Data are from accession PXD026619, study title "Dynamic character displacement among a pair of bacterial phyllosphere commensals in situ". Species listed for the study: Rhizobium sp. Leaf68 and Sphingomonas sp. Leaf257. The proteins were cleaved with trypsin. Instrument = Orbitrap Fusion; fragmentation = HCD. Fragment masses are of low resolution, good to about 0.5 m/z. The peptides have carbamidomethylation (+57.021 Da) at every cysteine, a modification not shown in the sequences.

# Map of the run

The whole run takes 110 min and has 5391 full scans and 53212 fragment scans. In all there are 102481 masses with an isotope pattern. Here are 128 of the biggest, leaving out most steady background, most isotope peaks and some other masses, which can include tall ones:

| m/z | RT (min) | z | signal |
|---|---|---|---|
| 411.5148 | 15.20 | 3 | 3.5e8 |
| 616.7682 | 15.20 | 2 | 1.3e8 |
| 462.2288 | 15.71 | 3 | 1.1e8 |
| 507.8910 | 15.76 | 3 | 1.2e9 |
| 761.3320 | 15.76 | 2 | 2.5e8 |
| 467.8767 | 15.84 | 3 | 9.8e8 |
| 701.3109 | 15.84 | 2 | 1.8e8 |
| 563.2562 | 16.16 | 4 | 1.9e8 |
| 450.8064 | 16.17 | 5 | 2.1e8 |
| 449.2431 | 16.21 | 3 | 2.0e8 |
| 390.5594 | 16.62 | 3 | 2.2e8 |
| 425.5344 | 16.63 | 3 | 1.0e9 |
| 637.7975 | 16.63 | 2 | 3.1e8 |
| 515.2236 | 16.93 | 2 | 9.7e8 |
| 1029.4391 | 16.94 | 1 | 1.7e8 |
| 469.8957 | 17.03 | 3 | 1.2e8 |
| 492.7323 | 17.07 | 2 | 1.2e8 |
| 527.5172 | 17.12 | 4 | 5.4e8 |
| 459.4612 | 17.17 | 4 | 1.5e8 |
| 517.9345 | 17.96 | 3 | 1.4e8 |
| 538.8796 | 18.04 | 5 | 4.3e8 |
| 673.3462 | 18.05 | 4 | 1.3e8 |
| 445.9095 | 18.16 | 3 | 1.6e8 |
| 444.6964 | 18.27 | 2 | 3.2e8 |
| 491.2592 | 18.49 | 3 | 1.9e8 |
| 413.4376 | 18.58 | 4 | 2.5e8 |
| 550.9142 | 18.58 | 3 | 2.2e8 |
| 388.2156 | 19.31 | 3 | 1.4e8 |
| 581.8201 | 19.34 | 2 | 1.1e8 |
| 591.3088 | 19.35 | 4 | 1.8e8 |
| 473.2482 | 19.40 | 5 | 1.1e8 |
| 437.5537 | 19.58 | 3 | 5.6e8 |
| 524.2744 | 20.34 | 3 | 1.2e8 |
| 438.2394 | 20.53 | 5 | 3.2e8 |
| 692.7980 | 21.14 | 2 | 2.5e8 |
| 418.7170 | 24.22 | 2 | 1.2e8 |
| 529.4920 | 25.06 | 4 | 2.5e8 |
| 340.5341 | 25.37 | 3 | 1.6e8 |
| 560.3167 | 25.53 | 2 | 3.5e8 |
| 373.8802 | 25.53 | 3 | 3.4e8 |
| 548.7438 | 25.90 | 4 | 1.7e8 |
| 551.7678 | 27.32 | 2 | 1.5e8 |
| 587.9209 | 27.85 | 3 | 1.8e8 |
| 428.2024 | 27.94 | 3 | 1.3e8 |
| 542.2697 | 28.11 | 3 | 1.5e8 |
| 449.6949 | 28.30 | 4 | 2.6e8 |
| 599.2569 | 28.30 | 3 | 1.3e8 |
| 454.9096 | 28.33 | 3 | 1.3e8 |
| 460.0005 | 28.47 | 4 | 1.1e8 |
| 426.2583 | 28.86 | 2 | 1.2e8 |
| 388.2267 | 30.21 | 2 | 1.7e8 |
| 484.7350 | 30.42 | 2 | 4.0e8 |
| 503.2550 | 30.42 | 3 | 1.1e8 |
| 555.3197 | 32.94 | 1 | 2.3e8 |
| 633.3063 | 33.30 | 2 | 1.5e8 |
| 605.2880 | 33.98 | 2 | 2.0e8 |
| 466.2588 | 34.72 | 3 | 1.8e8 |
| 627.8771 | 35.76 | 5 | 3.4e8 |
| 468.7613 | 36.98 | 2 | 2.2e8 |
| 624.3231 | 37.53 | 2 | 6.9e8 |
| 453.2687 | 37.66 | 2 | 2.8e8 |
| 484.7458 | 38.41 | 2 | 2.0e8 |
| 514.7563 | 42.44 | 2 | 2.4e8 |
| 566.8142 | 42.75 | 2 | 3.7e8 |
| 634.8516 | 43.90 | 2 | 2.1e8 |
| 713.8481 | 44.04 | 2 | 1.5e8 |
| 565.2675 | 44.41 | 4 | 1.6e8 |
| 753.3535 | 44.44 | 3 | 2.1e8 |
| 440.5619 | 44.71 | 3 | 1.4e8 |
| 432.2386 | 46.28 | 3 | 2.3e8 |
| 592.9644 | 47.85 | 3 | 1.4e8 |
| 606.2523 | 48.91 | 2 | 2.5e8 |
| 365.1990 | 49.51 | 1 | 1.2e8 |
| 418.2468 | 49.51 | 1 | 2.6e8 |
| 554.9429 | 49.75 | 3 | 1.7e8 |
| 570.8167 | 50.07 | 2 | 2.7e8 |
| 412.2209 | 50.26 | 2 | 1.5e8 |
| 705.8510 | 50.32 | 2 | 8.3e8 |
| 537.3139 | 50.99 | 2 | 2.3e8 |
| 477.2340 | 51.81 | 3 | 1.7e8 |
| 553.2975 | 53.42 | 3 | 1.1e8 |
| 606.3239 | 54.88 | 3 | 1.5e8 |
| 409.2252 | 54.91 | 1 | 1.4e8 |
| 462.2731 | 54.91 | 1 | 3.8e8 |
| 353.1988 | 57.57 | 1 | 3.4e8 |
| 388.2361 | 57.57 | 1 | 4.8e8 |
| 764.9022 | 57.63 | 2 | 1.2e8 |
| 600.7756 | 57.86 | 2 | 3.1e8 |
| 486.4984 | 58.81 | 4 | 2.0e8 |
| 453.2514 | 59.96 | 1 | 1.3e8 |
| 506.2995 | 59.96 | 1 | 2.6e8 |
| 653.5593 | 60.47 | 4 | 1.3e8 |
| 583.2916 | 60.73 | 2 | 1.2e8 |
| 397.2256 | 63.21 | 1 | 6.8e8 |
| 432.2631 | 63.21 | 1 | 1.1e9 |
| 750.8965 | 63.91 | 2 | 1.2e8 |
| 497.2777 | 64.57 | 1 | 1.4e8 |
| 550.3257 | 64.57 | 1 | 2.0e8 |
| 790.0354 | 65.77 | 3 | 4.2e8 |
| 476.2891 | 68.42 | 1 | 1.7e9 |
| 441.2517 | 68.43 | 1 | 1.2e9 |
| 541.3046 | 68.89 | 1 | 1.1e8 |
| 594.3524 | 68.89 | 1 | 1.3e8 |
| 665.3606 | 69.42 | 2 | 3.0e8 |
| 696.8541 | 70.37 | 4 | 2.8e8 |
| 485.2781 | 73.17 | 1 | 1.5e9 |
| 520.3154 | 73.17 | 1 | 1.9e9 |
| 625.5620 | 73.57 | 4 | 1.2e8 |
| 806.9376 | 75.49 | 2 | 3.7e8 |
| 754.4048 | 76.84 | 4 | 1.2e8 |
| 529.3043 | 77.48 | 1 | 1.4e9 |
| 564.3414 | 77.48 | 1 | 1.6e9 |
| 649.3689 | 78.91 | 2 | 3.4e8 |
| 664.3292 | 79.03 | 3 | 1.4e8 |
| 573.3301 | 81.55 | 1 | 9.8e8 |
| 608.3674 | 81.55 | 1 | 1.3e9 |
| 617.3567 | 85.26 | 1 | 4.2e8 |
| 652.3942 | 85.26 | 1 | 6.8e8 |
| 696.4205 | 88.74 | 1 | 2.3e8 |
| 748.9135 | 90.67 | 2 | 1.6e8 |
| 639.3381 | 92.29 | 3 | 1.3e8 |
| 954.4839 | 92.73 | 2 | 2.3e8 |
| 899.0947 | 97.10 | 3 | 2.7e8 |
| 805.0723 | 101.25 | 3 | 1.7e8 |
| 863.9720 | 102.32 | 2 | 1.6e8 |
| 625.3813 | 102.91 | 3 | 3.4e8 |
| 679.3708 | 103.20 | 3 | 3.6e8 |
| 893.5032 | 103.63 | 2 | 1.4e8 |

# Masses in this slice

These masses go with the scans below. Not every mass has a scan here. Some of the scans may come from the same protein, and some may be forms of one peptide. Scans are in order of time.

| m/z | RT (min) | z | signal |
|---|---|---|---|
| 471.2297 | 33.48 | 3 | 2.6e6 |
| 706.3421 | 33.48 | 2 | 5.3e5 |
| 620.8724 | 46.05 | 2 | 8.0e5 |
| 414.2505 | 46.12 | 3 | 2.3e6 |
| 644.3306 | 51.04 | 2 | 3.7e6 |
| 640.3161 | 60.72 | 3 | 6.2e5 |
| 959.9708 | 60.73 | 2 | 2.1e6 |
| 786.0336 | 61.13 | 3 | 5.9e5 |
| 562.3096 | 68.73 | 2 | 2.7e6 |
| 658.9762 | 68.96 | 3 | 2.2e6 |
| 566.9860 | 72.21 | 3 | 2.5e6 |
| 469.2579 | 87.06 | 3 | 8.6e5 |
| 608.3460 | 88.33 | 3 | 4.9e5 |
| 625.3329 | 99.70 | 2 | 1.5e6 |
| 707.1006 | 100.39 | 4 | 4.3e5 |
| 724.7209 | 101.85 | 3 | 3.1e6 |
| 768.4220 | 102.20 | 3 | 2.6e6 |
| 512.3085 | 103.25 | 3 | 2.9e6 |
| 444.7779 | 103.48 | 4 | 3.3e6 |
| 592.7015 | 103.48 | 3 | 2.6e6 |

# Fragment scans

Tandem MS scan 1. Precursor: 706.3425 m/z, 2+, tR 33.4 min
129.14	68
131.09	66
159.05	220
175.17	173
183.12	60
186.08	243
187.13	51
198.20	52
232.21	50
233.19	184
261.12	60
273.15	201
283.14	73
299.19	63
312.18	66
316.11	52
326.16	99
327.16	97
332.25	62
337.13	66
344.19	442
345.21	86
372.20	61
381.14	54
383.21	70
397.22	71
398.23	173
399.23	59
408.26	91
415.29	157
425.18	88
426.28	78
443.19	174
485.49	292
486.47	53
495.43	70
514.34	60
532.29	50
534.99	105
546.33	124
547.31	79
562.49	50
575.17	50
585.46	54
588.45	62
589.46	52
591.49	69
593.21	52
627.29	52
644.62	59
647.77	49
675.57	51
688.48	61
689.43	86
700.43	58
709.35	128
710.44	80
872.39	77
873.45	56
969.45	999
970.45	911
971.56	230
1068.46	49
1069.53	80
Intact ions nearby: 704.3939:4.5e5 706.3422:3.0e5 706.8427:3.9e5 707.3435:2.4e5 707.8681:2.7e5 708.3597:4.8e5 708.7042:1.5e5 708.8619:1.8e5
Peak labels: a2 (131.09) | b2 (159.05) | y1 (175.17) | b3-H2O (198.20) | y2 (312.18) | a4 (316.11) | b4-H2O (326.16) | b4 (344.19) | y3 (383.21) | a5 (415.29) | b5-H2O (425.18) | b5 (443.19) | y7²⁺ (485.49) | y8²⁺ (534.99) | y4 (546.33) | y10²⁺ (627.29) | y5 (709.35) | y6 (872.39) | y6 isotope (873.45) | y7 (969.45) | y8 (1068.46)
Sequence: ASGQVPYYYAHR
Posterior probability: 0.99
Could also be: none in contention
Source protein: beta-glucosidase (N4G62_12810, A0ABU5LT84, Sphingomonas sanguinis)

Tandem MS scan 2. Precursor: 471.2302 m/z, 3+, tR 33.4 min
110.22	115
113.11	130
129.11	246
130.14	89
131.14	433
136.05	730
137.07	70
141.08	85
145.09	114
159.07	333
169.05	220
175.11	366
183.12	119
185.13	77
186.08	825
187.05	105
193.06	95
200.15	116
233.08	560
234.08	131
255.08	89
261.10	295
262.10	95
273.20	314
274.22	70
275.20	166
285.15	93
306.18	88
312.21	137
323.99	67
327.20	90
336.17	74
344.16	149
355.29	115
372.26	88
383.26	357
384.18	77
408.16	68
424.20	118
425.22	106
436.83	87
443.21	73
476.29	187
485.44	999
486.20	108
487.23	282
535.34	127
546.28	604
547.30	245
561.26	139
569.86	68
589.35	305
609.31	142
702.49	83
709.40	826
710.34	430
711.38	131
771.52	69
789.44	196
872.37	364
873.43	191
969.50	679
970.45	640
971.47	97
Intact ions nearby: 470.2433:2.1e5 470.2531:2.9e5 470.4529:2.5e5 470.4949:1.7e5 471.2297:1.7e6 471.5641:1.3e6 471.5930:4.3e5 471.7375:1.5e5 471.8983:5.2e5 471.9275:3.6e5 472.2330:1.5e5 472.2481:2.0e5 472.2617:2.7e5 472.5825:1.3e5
The same neutral mass as scan 1, in a different charge state and at about the same time. Recurring here: scan 1's y1, y2, y3, y4, y5, y6, y7 and y7²⁺.
Peak labels: immonium H (110.22) | a2 (131.14) | immonium Y (136.05) | b2-H2O (141.08) | b2 (159.07) | y1 (175.11) | y2 (312.21) | y7³⁺ (323.99) | b4-NH3 (327.20) | b4 (344.16) | y5²⁺ (355.29) | y3 (383.26) | y3 isotope (384.18) | y6²⁺ (436.83) | b5 (443.21) | y7²⁺ (485.44) | y4 (546.28) | y4 isotope (547.30) | y5 (709.40) | y5 isotope (710.34) | y6 (872.37) | y6 isotope (873.43) | y7 (969.50)
Sequence: ASGQVPYYYAHR
Posterior probability: 0.99
Could also be: none in contention
Source protein: beta-glucosidase (N4G62_12810, A0ABU5LT84, Sphingomonas sanguinis)

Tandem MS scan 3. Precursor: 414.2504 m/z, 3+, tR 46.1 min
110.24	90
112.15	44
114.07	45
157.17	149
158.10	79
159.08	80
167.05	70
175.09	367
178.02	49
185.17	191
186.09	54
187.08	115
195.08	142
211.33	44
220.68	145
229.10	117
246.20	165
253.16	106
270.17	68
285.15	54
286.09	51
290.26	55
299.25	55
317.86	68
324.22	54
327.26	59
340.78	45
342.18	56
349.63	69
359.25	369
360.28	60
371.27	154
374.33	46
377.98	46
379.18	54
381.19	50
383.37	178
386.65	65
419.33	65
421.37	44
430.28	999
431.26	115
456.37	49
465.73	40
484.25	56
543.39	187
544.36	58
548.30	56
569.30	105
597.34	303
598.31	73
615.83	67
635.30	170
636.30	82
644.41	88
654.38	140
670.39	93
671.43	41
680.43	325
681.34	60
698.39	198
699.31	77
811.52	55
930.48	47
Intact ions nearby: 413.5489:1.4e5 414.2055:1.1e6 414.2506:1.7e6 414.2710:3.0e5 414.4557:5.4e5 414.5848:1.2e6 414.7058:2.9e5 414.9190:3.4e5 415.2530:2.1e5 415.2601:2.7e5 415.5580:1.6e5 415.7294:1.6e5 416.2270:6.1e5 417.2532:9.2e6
Peak labels: y1-H2O (157.17) | y1 (175.09) | y2-NH3 (229.10) | y2 (246.20) | b2-NH3 (253.16) | b2 (270.17) | b5²⁺ (299.25) | y3-NH3 (342.18) | b6²⁺ (349.63) | y3 (359.25) | y3 isotope (360.28) | b3 (371.27) | y4 (430.28) | y4 isotope (431.26) | y5 (543.39) | y5 isotope (544.36) | b5 (597.34) | b5 isotope (598.31) | y6 (644.41) | b6-H2O (680.43) | b6 (698.39) | b6 isotope (699.31) | b7 (811.52)
Sequence: LRTPETLALAR
Posterior probability: 0.99
Could also be: none in contention
Source protein: beta-glucosidase (N4G62_12810, A0ABU5LT84, Sphingomonas sanguinis)

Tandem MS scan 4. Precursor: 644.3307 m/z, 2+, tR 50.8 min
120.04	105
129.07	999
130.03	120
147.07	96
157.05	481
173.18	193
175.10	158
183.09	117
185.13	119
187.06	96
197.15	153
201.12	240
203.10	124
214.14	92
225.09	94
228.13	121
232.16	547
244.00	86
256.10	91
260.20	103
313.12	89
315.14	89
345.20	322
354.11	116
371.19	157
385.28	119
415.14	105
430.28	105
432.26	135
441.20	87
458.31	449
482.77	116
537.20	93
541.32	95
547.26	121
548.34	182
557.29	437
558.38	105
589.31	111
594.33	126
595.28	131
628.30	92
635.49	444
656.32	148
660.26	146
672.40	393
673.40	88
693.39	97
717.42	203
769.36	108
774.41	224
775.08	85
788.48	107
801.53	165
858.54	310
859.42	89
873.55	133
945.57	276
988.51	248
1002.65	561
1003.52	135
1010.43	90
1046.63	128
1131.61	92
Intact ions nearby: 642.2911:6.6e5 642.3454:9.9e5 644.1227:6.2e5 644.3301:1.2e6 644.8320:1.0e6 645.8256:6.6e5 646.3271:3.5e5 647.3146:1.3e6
Peak labels: a2 (129.07) | b2 (157.05) | y1 (175.10) | y2-H2O (214.14) | y2 (232.16) | a4 (315.14) | y3 (345.20) | b5 (430.28) | y4 (458.31) | y5 (557.29) | y5 isotope (558.38) | precursor-H2O²⁺ (635.49) | y6 (672.40) | y6 isotope (673.40) | y7 (801.53) | y8 (858.54) | y8 isotope (859.42) | y9 (945.57) | y10 (1002.65) | y10 isotope (1003.52) | y11 (1131.61)
Sequence: GVEGSGEDVLLGR
Posterior probability: 0.99
Could also be: none in contention
Source protein: beta-glucosidase (N4G62_12810, A0ABU5LT84, Sphingomonas sanguinis)

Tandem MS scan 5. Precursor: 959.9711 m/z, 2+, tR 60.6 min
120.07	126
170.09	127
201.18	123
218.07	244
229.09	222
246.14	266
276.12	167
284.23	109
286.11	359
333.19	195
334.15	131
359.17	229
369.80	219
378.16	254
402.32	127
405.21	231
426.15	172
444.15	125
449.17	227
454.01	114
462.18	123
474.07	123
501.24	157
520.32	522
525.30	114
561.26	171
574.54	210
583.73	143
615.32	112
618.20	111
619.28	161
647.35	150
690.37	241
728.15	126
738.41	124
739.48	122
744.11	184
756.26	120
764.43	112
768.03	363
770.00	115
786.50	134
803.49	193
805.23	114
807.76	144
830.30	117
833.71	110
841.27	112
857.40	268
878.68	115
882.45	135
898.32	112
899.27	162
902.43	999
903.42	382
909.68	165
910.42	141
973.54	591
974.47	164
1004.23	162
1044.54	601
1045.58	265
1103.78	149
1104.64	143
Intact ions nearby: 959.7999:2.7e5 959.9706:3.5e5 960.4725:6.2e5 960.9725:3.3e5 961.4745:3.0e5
Peak labels: immonium F (120.07) | a2 or y2-NH3 (201.18) | y2 (218.07) | b2 (229.09) | b3 (286.11) | y3 (378.16) | a4 (405.21) | y4 (449.17) | y5 (520.32) | b5 (561.26) | b6 (618.20) | y6 (619.28) | y7 (690.37) | y16²⁺ (744.11) | b9-H2O (857.40) | y9 (902.43) | y9 isotope (903.42) | y19²⁺ (910.42) | y10 (973.54) | y10 isotope (974.47) | y11 (1044.54) | y11 isotope (1045.58)
Sequence: VEGFQGSGLAAPDAVAACAK
Posterior probability: 0.99
Could also be: none in contention
Source protein: beta-glucosidase (N4G62_12810, A0ABU5LT84, Sphingomonas sanguinis)

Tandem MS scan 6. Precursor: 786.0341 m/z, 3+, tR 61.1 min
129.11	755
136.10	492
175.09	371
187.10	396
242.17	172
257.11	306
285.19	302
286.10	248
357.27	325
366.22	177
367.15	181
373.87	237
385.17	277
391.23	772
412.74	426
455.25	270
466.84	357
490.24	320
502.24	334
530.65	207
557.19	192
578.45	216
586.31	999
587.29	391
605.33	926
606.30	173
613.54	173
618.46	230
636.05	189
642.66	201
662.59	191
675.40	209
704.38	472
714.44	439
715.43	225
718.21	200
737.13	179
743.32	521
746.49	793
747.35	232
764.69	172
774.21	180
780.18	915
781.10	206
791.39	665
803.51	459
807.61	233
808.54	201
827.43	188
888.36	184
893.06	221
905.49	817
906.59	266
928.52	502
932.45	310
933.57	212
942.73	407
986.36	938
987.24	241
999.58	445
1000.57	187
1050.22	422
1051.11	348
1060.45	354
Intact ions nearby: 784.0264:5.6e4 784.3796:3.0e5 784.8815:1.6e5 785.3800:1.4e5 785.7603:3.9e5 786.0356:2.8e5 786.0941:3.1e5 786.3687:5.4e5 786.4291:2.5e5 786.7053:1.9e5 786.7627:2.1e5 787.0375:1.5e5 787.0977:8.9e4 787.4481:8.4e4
Peak labels: immonium Y (136.10) | y1 (175.09) | a2 (257.11) | b2 (285.19) | b3-H2O (366.22) | b7²⁺ (373.87) | y3 (391.23) | b4 (455.25) | b9²⁺ (466.84) | y4 (490.24) | b10²⁺ (502.24) | b11²⁺ (530.65) | b12-H2O²⁺ (578.45) | y5 (605.33) | y5 isotope (606.30) | b5 (618.46) | b13-H2O²⁺ (636.05) | b6 (675.40) | y6 (704.38) | b7 (746.49) | b7 isotope (747.35) | precursor-H2O³⁺ (780.18) | y7 (791.39) | b8 (803.51) | y8-NH3 (888.36) | y8 (905.49) | y8 isotope (906.59) | b9 (932.45) | b9 isotope (933.57) | b11 (1060.45)
Sequence: HFVAYGAGEAGLDYNSVDVSER
Posterior probability: 0.99
Could also be: none in contention
Source protein: beta-glucosidase (N4G62_12810, A0ABU5LT84, Sphingomonas sanguinis)

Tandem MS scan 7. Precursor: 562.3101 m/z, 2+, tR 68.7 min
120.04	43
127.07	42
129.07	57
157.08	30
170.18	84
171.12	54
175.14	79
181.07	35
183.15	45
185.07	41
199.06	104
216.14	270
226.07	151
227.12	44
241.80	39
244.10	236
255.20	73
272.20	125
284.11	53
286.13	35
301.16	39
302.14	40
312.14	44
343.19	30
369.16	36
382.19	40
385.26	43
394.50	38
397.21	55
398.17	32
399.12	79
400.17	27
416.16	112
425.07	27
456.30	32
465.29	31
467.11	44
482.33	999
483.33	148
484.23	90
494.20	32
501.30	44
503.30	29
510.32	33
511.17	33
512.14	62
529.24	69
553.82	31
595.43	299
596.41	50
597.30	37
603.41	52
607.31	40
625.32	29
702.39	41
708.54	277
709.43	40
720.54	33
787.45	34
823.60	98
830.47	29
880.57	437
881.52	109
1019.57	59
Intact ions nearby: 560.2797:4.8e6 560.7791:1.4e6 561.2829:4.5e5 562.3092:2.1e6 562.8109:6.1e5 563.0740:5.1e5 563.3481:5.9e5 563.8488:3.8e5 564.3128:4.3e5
Peak labels: y1 (175.14) | a2 (216.14) | b2-H2O (226.07) | b2 (244.10) | y2-NH3 (255.20) | y2 (272.20) | b3-NH3 (284.11) | b3 (301.16) | y3 (385.26) | b4-NH3 (399.12) | b4-NH3 isotope (400.17) | b4 (416.16) | y4-NH3 (465.29) | y4 (482.33) | y4 isotope (483.33) | a5 (501.30) | b5-H2O (511.17) | b5-NH3 (512.14) | b5 (529.24) | y5 (595.43) | y5 isotope (596.41) | b6-NH3 (625.32) | y6 (708.54) | y6 isotope (709.43) | y7 (823.60) | y8 (880.57) | y8 isotope (881.52)
Sequence: NEGDLLPLPR
Posterior probability: 0.99
Could also be: none in contention
Source protein: beta-glucosidase (N4G62_12810, A0ABU5LT84, Sphingomonas sanguinis)

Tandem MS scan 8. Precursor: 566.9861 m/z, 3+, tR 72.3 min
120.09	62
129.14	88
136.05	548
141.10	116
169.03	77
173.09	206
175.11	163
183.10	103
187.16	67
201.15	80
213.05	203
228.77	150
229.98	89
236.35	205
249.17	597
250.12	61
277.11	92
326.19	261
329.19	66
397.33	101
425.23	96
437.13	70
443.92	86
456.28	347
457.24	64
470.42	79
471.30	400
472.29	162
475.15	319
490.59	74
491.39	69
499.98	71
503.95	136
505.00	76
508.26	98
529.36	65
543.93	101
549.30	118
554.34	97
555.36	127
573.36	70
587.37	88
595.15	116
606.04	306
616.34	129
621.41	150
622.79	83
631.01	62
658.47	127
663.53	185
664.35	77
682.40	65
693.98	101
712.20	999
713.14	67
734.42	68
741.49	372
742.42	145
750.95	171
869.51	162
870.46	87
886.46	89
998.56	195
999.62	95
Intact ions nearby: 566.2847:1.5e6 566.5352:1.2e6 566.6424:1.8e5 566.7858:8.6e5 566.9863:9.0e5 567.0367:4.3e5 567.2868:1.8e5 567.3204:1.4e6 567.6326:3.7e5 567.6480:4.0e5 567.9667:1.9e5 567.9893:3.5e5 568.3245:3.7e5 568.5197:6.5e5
Peak labels: immonium Y (136.05) | y1 (175.11) | y4²⁺ (228.77) | a2 (249.17) | b2 (277.11) | y4 (456.28) | y4 isotope (457.24) | y13³⁺ (475.15) | b9²⁺ (508.26) | y10²⁺ (549.30) | y5 (555.36) | y11²⁺ (606.04) | b11²⁺ (622.79) | y12²⁺ (663.53) | y13²⁺ (712.20) | y7 (741.49) | y7 isotope (742.42) | y8 (869.51) | y8 isotope (870.46) | y9 (998.56) | y9 isotope (999.62)
Sequence: YLPDLVEKGEVPLAR
Posterior probability: 0.99
Could also be: none in contention
Source protein: beta-glucosidase (N4G62_12810, A0ABU5LT84, Sphingomonas sanguinis)

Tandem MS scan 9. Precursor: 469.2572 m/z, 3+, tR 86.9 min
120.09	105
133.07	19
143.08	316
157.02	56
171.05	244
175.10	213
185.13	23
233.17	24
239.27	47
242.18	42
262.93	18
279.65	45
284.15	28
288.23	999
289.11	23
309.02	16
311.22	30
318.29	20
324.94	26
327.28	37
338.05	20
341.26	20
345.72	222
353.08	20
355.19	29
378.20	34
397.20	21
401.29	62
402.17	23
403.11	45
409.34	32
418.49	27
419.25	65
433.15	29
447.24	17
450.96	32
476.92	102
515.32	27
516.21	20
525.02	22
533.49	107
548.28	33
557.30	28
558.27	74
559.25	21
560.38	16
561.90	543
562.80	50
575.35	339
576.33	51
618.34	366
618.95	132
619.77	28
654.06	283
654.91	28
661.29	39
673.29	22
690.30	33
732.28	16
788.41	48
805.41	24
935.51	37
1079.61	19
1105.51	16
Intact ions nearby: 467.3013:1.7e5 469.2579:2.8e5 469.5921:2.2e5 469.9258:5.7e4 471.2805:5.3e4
Peak labels: immonium F (120.09) | a2 (143.08) | b2 (171.05) | y1 (175.10) | b3 (284.15) | y4²⁺ (288.23) | b4 (341.26) | y5²⁺ (345.72) | y6²⁺ (403.11) | y7²⁺ (476.92) | y8²⁺ (533.49) | y4-H2O (557.30) | y4-NH3 (558.27) | y4-NH3 isotope (559.25) | y9²⁺ (561.90) | y4 (575.35) | y4 isotope (576.33) | y10²⁺ (618.34) | y11²⁺ (654.06) | y5-NH3 (673.29) | y5 (690.30) | y6 (805.41)
Sequence: VALGLFDDPFRR
Posterior probability: 0.99
Could also be: none in contention
Source protein: beta-glucosidase (N4G62_12810, A0ABU5LT84, Sphingomonas sanguinis)

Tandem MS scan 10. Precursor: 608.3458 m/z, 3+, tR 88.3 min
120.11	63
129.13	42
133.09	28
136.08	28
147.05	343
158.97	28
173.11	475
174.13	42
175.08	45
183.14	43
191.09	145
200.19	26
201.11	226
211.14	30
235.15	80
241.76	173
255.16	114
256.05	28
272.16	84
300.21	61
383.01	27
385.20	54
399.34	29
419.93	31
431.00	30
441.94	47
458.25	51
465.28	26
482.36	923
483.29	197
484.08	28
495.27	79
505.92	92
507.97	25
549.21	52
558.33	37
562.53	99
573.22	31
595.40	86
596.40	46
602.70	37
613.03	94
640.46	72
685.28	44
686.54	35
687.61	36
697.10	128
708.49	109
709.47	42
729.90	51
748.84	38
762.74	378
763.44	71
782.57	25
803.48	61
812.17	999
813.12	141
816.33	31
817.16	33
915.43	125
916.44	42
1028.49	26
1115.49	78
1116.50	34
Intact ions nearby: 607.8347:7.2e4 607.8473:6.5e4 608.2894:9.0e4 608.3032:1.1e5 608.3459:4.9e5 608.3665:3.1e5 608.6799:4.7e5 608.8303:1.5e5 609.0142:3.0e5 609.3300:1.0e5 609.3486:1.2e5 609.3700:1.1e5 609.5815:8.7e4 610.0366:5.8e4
Compared with scan 7, this peptide measures about 699.41 Da heavier. The peaks in common include that scan's y1, y2, y3, y4, y5 and y6. Moved by the same mass: that scan's b4 to 1115.49 (b10 here).
Peak labels: a2 (173.11) | y1 (175.08) | b2-H2O (183.14) | b2 (201.11) | y4²⁺ (241.76) | y2-NH3 (255.16) | y2 (272.16) | b3 (300.21) | y3 (385.20) | y4 (482.36) | y4 isotope (483.29) | b10²⁺ (558.33) | y10²⁺ (562.53) | y5 (595.40) | y11²⁺ (640.46) | y12²⁺ (697.10) | y6 (708.49) | y6 isotope (709.47) | y13²⁺ (762.74) | y14²⁺ (812.17) | b10 (1115.49) | b10 isotope (1116.50)
Sequence: SIVMLRNEGDLLPLPR
Posterior probability: 0.99
Could also be: none in contention
Source protein: beta-glucosidase (N4G62_12810, A0ABU5LT84, Sphingomonas sanguinis)

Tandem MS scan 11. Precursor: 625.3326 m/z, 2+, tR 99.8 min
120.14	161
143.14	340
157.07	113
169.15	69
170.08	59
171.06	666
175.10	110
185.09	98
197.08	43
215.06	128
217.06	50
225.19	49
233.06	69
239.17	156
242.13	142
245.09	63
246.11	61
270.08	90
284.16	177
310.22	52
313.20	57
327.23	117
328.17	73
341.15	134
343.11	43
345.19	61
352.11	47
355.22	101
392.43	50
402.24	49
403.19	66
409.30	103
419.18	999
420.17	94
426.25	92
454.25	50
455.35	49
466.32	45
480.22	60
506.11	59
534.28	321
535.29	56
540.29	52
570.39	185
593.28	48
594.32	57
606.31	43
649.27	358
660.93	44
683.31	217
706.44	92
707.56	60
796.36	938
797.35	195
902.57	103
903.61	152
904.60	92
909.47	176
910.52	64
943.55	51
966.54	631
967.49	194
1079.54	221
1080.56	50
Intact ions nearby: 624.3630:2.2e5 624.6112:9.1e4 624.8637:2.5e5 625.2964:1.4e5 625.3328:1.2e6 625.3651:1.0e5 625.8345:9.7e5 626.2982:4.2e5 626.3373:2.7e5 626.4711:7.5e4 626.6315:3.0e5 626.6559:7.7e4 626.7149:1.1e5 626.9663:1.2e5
Compared with scan 9, this peptide measures about 156.10 Da lighter. Shared peaks include scan 9's b2, b3, b4 and y1. Shifted by that mass, divided by the ion's charge: that scan's y4 to 419.18 (y3 here), y5 to 534.28 (y4 here), y6 to 649.27 (y5 here), y10²⁺ to 540.29 (y9²⁺ here).
Peak labels: immonium F (120.14) | a2 (143.14) | y1-H2O (157.07) | b2 (171.06) | y1 (175.10) | b3 (284.16) | a4 (313.20) | b4 (341.15) | y3-NH3 (402.24) | y3 (419.18) | y3 isotope (420.17) | a5 (426.25) | b5 (454.25) | y4 (534.28) | y4 isotope (535.29) | y9²⁺ (540.29) | y5 (649.27) | y6 (796.36) | y6 isotope (797.35) | y7 (909.47) | y8 (966.54) | y8 isotope (967.49) | y9 (1079.54) | y9 isotope (1080.56)
Sequence: VALGLFDDPFR
Posterior probability: 0.99
Could also be: none in contention
Source protein: beta-glucosidase (N4G62_12810, A0ABU5LT84, Sphingomonas sanguinis)

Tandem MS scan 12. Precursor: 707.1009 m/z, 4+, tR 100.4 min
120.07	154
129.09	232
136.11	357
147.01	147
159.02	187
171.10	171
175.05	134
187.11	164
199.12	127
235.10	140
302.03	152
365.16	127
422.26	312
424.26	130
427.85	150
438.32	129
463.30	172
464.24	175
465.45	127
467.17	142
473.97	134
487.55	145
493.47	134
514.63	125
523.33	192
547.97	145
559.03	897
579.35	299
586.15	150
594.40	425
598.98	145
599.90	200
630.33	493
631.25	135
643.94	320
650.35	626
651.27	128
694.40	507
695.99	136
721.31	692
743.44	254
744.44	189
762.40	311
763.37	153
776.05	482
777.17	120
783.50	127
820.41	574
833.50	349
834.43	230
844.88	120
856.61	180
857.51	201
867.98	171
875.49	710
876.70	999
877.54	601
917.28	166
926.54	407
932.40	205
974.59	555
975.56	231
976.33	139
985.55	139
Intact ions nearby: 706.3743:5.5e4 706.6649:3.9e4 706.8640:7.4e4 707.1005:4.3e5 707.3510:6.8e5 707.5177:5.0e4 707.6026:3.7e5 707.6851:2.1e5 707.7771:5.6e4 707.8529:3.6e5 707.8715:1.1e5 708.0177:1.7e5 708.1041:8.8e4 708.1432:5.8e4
Peak labels: immonium F (120.07) | y1-H2O (129.09) | immonium Y (136.11) | y1 (147.01) | immonium W (159.02) | y3 (365.16) | y4 (422.26) | b8²⁺ (438.32) | y9²⁺ (493.47) | y6 (630.33) | y6 isotope (631.25) | y12²⁺ (643.94) | y13²⁺ (694.40) | y7 (743.44) | b7 (762.40) | b7 isotope (763.37) | y14²⁺ (776.05) | y15²⁺ (833.50) | y8 or b16²⁺ (856.61) | b8 (875.49) | y16²⁺ (876.70) | y17²⁺ (926.54) | b9 (974.59) | b9 isotope (975.56) | y9 (985.55)
Sequence: KEWGFGGLVVSDYTGDEELIAHGFAK
Posterior probability: 0.99
Could also be: none in contention
Source protein: beta-glucosidase (N4G62_12810, A0ABU5LT84, Sphingomonas sanguinis)

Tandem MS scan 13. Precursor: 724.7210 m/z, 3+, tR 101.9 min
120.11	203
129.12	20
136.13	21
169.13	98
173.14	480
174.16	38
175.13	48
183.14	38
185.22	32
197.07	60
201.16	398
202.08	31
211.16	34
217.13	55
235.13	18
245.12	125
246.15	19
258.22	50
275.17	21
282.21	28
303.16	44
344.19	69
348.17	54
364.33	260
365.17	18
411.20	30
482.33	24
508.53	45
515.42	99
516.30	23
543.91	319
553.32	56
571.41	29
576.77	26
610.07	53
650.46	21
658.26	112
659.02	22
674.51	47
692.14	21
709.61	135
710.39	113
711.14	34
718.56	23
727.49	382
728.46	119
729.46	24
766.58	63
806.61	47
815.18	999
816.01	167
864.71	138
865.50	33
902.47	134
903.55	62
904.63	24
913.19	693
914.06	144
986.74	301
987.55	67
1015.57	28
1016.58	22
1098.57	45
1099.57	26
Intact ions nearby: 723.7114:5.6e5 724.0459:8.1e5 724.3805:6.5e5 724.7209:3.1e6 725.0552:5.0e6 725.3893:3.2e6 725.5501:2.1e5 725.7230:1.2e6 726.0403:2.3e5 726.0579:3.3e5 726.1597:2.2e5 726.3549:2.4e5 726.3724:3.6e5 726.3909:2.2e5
Peak labels: immonium F (120.11) | a2 (173.14) | y1 (175.13) | b2-H2O (183.14) | b2 (201.16) | y4²⁺ (258.22) | b3 (348.17) | y6²⁺ (364.33) | y4 (515.42) | y4 isotope (516.30) | y15³⁺ (543.91) | y11²⁺ (610.07) | y18³⁺ (658.26) | y12²⁺ (674.51) | y13²⁺ or y6-H2O (709.61) | y6 (727.49) | y6 isotope (728.46) | y14²⁺ (766.58) | y15²⁺ (815.18) | y16²⁺ (864.71) | y17²⁺ (913.19) | y18²⁺ (986.74)
Sequence: TVFPVPLAEAASFDPDLARR
Posterior probability: 0.99
Could also be: none in contention
Source protein: beta-glucosidase (N4G62_12810, A0ABU5LT84, Sphingomonas sanguinis)

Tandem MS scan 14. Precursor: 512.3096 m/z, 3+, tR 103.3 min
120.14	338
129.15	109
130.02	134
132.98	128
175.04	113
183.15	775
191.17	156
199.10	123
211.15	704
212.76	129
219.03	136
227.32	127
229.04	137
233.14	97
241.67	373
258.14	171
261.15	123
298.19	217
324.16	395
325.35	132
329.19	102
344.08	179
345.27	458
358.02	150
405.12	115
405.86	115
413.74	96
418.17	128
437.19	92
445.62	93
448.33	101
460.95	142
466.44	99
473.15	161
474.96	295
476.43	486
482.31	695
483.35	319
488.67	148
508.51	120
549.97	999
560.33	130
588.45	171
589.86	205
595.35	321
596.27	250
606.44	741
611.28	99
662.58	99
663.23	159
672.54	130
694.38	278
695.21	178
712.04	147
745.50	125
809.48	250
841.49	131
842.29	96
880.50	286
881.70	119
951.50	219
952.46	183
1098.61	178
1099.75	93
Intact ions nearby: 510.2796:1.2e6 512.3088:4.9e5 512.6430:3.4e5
Peak labels: immonium F (120.14) | y1 (175.04) | a2 (183.15) | b2 (211.15) | y4²⁺ (241.67) | y5²⁺ (298.19) | b3 (324.16) | y3 (345.27) | y13³⁺ (474.96) | y9²⁺ (476.43) | y4 (482.31) | y10²⁺ (549.97) | y5 (595.35) | y11²⁺ (606.44) | y12²⁺ (663.23) | y6 (694.38) | y7 (809.48) | b8 (841.49) | y8 (880.50) | y8 isotope (881.70) | y9 (951.50) | y10 (1098.61) | y10 isotope (1099.75)
Sequence: IPLLFAADVIHGLR
Posterior probability: 0.99
Could also be: none in contention
Source protein: beta-glucosidase (N4G62_12810, A0ABU5LT84, Sphingomonas sanguinis)

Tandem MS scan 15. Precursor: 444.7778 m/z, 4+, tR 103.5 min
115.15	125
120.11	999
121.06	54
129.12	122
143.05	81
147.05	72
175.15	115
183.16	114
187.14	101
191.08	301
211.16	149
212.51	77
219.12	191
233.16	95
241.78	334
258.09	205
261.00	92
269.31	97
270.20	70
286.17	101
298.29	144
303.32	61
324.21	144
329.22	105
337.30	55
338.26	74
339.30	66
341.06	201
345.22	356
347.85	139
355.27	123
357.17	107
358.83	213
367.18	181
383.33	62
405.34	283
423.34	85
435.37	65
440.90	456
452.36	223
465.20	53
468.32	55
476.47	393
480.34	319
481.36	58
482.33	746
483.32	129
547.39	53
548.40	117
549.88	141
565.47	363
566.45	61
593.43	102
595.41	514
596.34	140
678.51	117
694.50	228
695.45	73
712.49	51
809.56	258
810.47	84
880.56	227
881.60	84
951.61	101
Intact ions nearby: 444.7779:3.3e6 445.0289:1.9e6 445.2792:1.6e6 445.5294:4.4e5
Against scan 14, this peptide measures about 241.18 Da heavier. The peaks in common include scan 14's y5, y5²⁺, y6, y7, y8, y9, y9²⁺ and y10²⁺. Moved by the same mass: scan 14's b2 to 452.36 (b4 here), b3 to 565.47 (b5 here).
Peak labels: immonium F (120.11) | y1 (175.15) | y4²⁺ (241.78) | y5²⁺ (298.29) | b3-H2O (337.30) | b3-NH3 (338.26) | y3 (345.22) | y6²⁺ (347.85) | b3 (355.27) | y10³⁺ (367.18) | b4-NH3 (435.37) | y8²⁺ (440.90) | b4 (452.36) | y9²⁺ (476.47) | y4 (482.33) | y4 isotope (483.32) | b5-H2O (547.39) | b5-NH3 (548.40) | y10²⁺ (549.88) | b5 (565.47) | b5 isotope (566.45) | y5 (595.41) | y5 isotope (596.34) | b6 (678.51) | y6 (694.50) | y6 isotope (695.45) | y7 (809.56) | y7 isotope (810.47) | y8 (880.56) | y8 isotope (881.60) | y9 (951.61)
Sequence: LKIPLLFAADVIHGLR
Posterior probability: 0.99
Could also be: none in contention
Source protein: beta-glucosidase (N4G62_12810, A0ABU5LT84, Sphingomonas sanguinis)

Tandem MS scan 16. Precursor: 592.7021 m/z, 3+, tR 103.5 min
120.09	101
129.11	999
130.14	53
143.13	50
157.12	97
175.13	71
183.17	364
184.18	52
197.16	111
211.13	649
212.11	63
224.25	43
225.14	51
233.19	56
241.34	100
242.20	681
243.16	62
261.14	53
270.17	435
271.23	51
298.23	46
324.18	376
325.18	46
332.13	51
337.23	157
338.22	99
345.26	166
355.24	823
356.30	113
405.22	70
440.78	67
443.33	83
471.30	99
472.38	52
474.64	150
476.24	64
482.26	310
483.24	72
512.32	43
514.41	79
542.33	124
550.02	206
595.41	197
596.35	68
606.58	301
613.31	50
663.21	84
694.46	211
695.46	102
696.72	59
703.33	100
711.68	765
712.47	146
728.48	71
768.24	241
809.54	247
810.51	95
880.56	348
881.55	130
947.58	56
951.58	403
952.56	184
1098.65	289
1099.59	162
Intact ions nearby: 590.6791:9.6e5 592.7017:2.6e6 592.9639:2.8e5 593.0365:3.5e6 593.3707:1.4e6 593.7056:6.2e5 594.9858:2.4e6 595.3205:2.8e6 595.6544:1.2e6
The same neutral mass as scan 15, in a different charge state and at about the same time. Recurring here: that scan's y5²⁺, y6, y7, y8, y8²⁺, y9, y9²⁺ and y10²⁺.
Peak labels: immonium F (120.09) | y1-H2O (157.12) | y1 (175.13) | b2-H2O (224.25) | b2-NH3 (225.14) | b2 (242.20) | y2-H2O (270.17) | y5²⁺ (298.23) | b3-H2O (337.23) | y3 (345.26) | b3 (355.24) | b3 isotope (356.30) | y7²⁺ (405.22) | y8²⁺ (440.78) | y9²⁺ (476.24) | y4 (482.26) | y4 isotope (483.24) | b10²⁺ (542.33) | y10²⁺ (550.02) | y5 (595.41) | y5 isotope (596.35) | y11²⁺ (606.58) | y12²⁺ (663.21) | y6 (694.46) | y6 isotope (695.46) | y13²⁺ (711.68) | y14²⁺ (768.24) | y7 (809.54) | y7 isotope (810.51) | y8 (880.56) | y8 isotope (881.55) | y9 (951.58) | y9 isotope (952.56) | y10 (1098.65) | y10 isotope (1099.59)
Sequence: LKIPLLFAADVIHGLR
Posterior probability: 0.99
Could also be: none in contention
Source protein: beta-glucosidase (N4G62_12810, A0ABU5LT84, Sphingomonas sanguinis)

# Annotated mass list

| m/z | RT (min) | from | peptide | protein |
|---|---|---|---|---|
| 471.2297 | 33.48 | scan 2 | ASGQVPYYYAHR | beta-glucosidase (A0ABU5LT84) |
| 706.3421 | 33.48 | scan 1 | ASGQVPYYYAHR | beta-glucosidase (A0ABU5LT84) |
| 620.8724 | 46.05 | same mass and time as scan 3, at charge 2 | LRTPETLALAR | beta-glucosidase (A0ABU5LT84) |
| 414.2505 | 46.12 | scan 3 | LRTPETLALAR | beta-glucosidase (A0ABU5LT84) |
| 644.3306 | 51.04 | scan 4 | GVEGSGEDVLLGR | beta-glucosidase (A0ABU5LT84) |
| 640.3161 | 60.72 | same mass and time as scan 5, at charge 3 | VEGFQGSGLAAPDAVAACAK | beta-glucosidase (A0ABU5LT84) |
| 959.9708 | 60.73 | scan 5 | VEGFQGSGLAAPDAVAACAK | beta-glucosidase (A0ABU5LT84) |
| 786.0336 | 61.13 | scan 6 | HFVAYGAGEAGLDYNSVDVSER | beta-glucosidase (A0ABU5LT84) |
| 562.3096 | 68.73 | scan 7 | NEGDLLPLPR | beta-glucosidase (A0ABU5LT84) |
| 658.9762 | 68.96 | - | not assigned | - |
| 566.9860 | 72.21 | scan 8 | YLPDLVEKGEVPLAR | beta-glucosidase (A0ABU5LT84) |
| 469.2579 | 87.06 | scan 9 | VALGLFDDPFRR | beta-glucosidase (A0ABU5LT84) |
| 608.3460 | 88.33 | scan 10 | SIVMLRNEGDLLPLPR | beta-glucosidase (A0ABU5LT84) |
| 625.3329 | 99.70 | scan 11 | VALGLFDDPFR | beta-glucosidase (A0ABU5LT84) |
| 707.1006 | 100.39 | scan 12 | KEWGFGGLVVSDYTGDEELIAHGFAK | beta-glucosidase (A0ABU5LT84) |
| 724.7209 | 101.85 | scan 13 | TVFPVPLAEAASFDPDLARR | beta-glucosidase (A0ABU5LT84) |
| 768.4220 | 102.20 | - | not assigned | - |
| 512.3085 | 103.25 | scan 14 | IPLLFAADVIHGLR | beta-glucosidase (A0ABU5LT84) |
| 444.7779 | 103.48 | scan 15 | LKIPLLFAADVIHGLR | beta-glucosidase (A0ABU5LT84) |
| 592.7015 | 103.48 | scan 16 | LKIPLLFAADVIHGLR | beta-glucosidase (A0ABU5LT84) |

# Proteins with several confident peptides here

- Scans 1, 2, 3, 4, 5, 6, 7, 8, 9, 10, 11, 12, 13, 14, 15 and 16: 14 peptides of beta-glucosidase (N4G62_12810, A0ABU5LT84, Sphingomonas sanguinis). These scans cover residues 121-156, 189-201, 208-249, 295-320, 346-360, 373-384, 394-404, 410-425 and 588-599 of its 751 residues.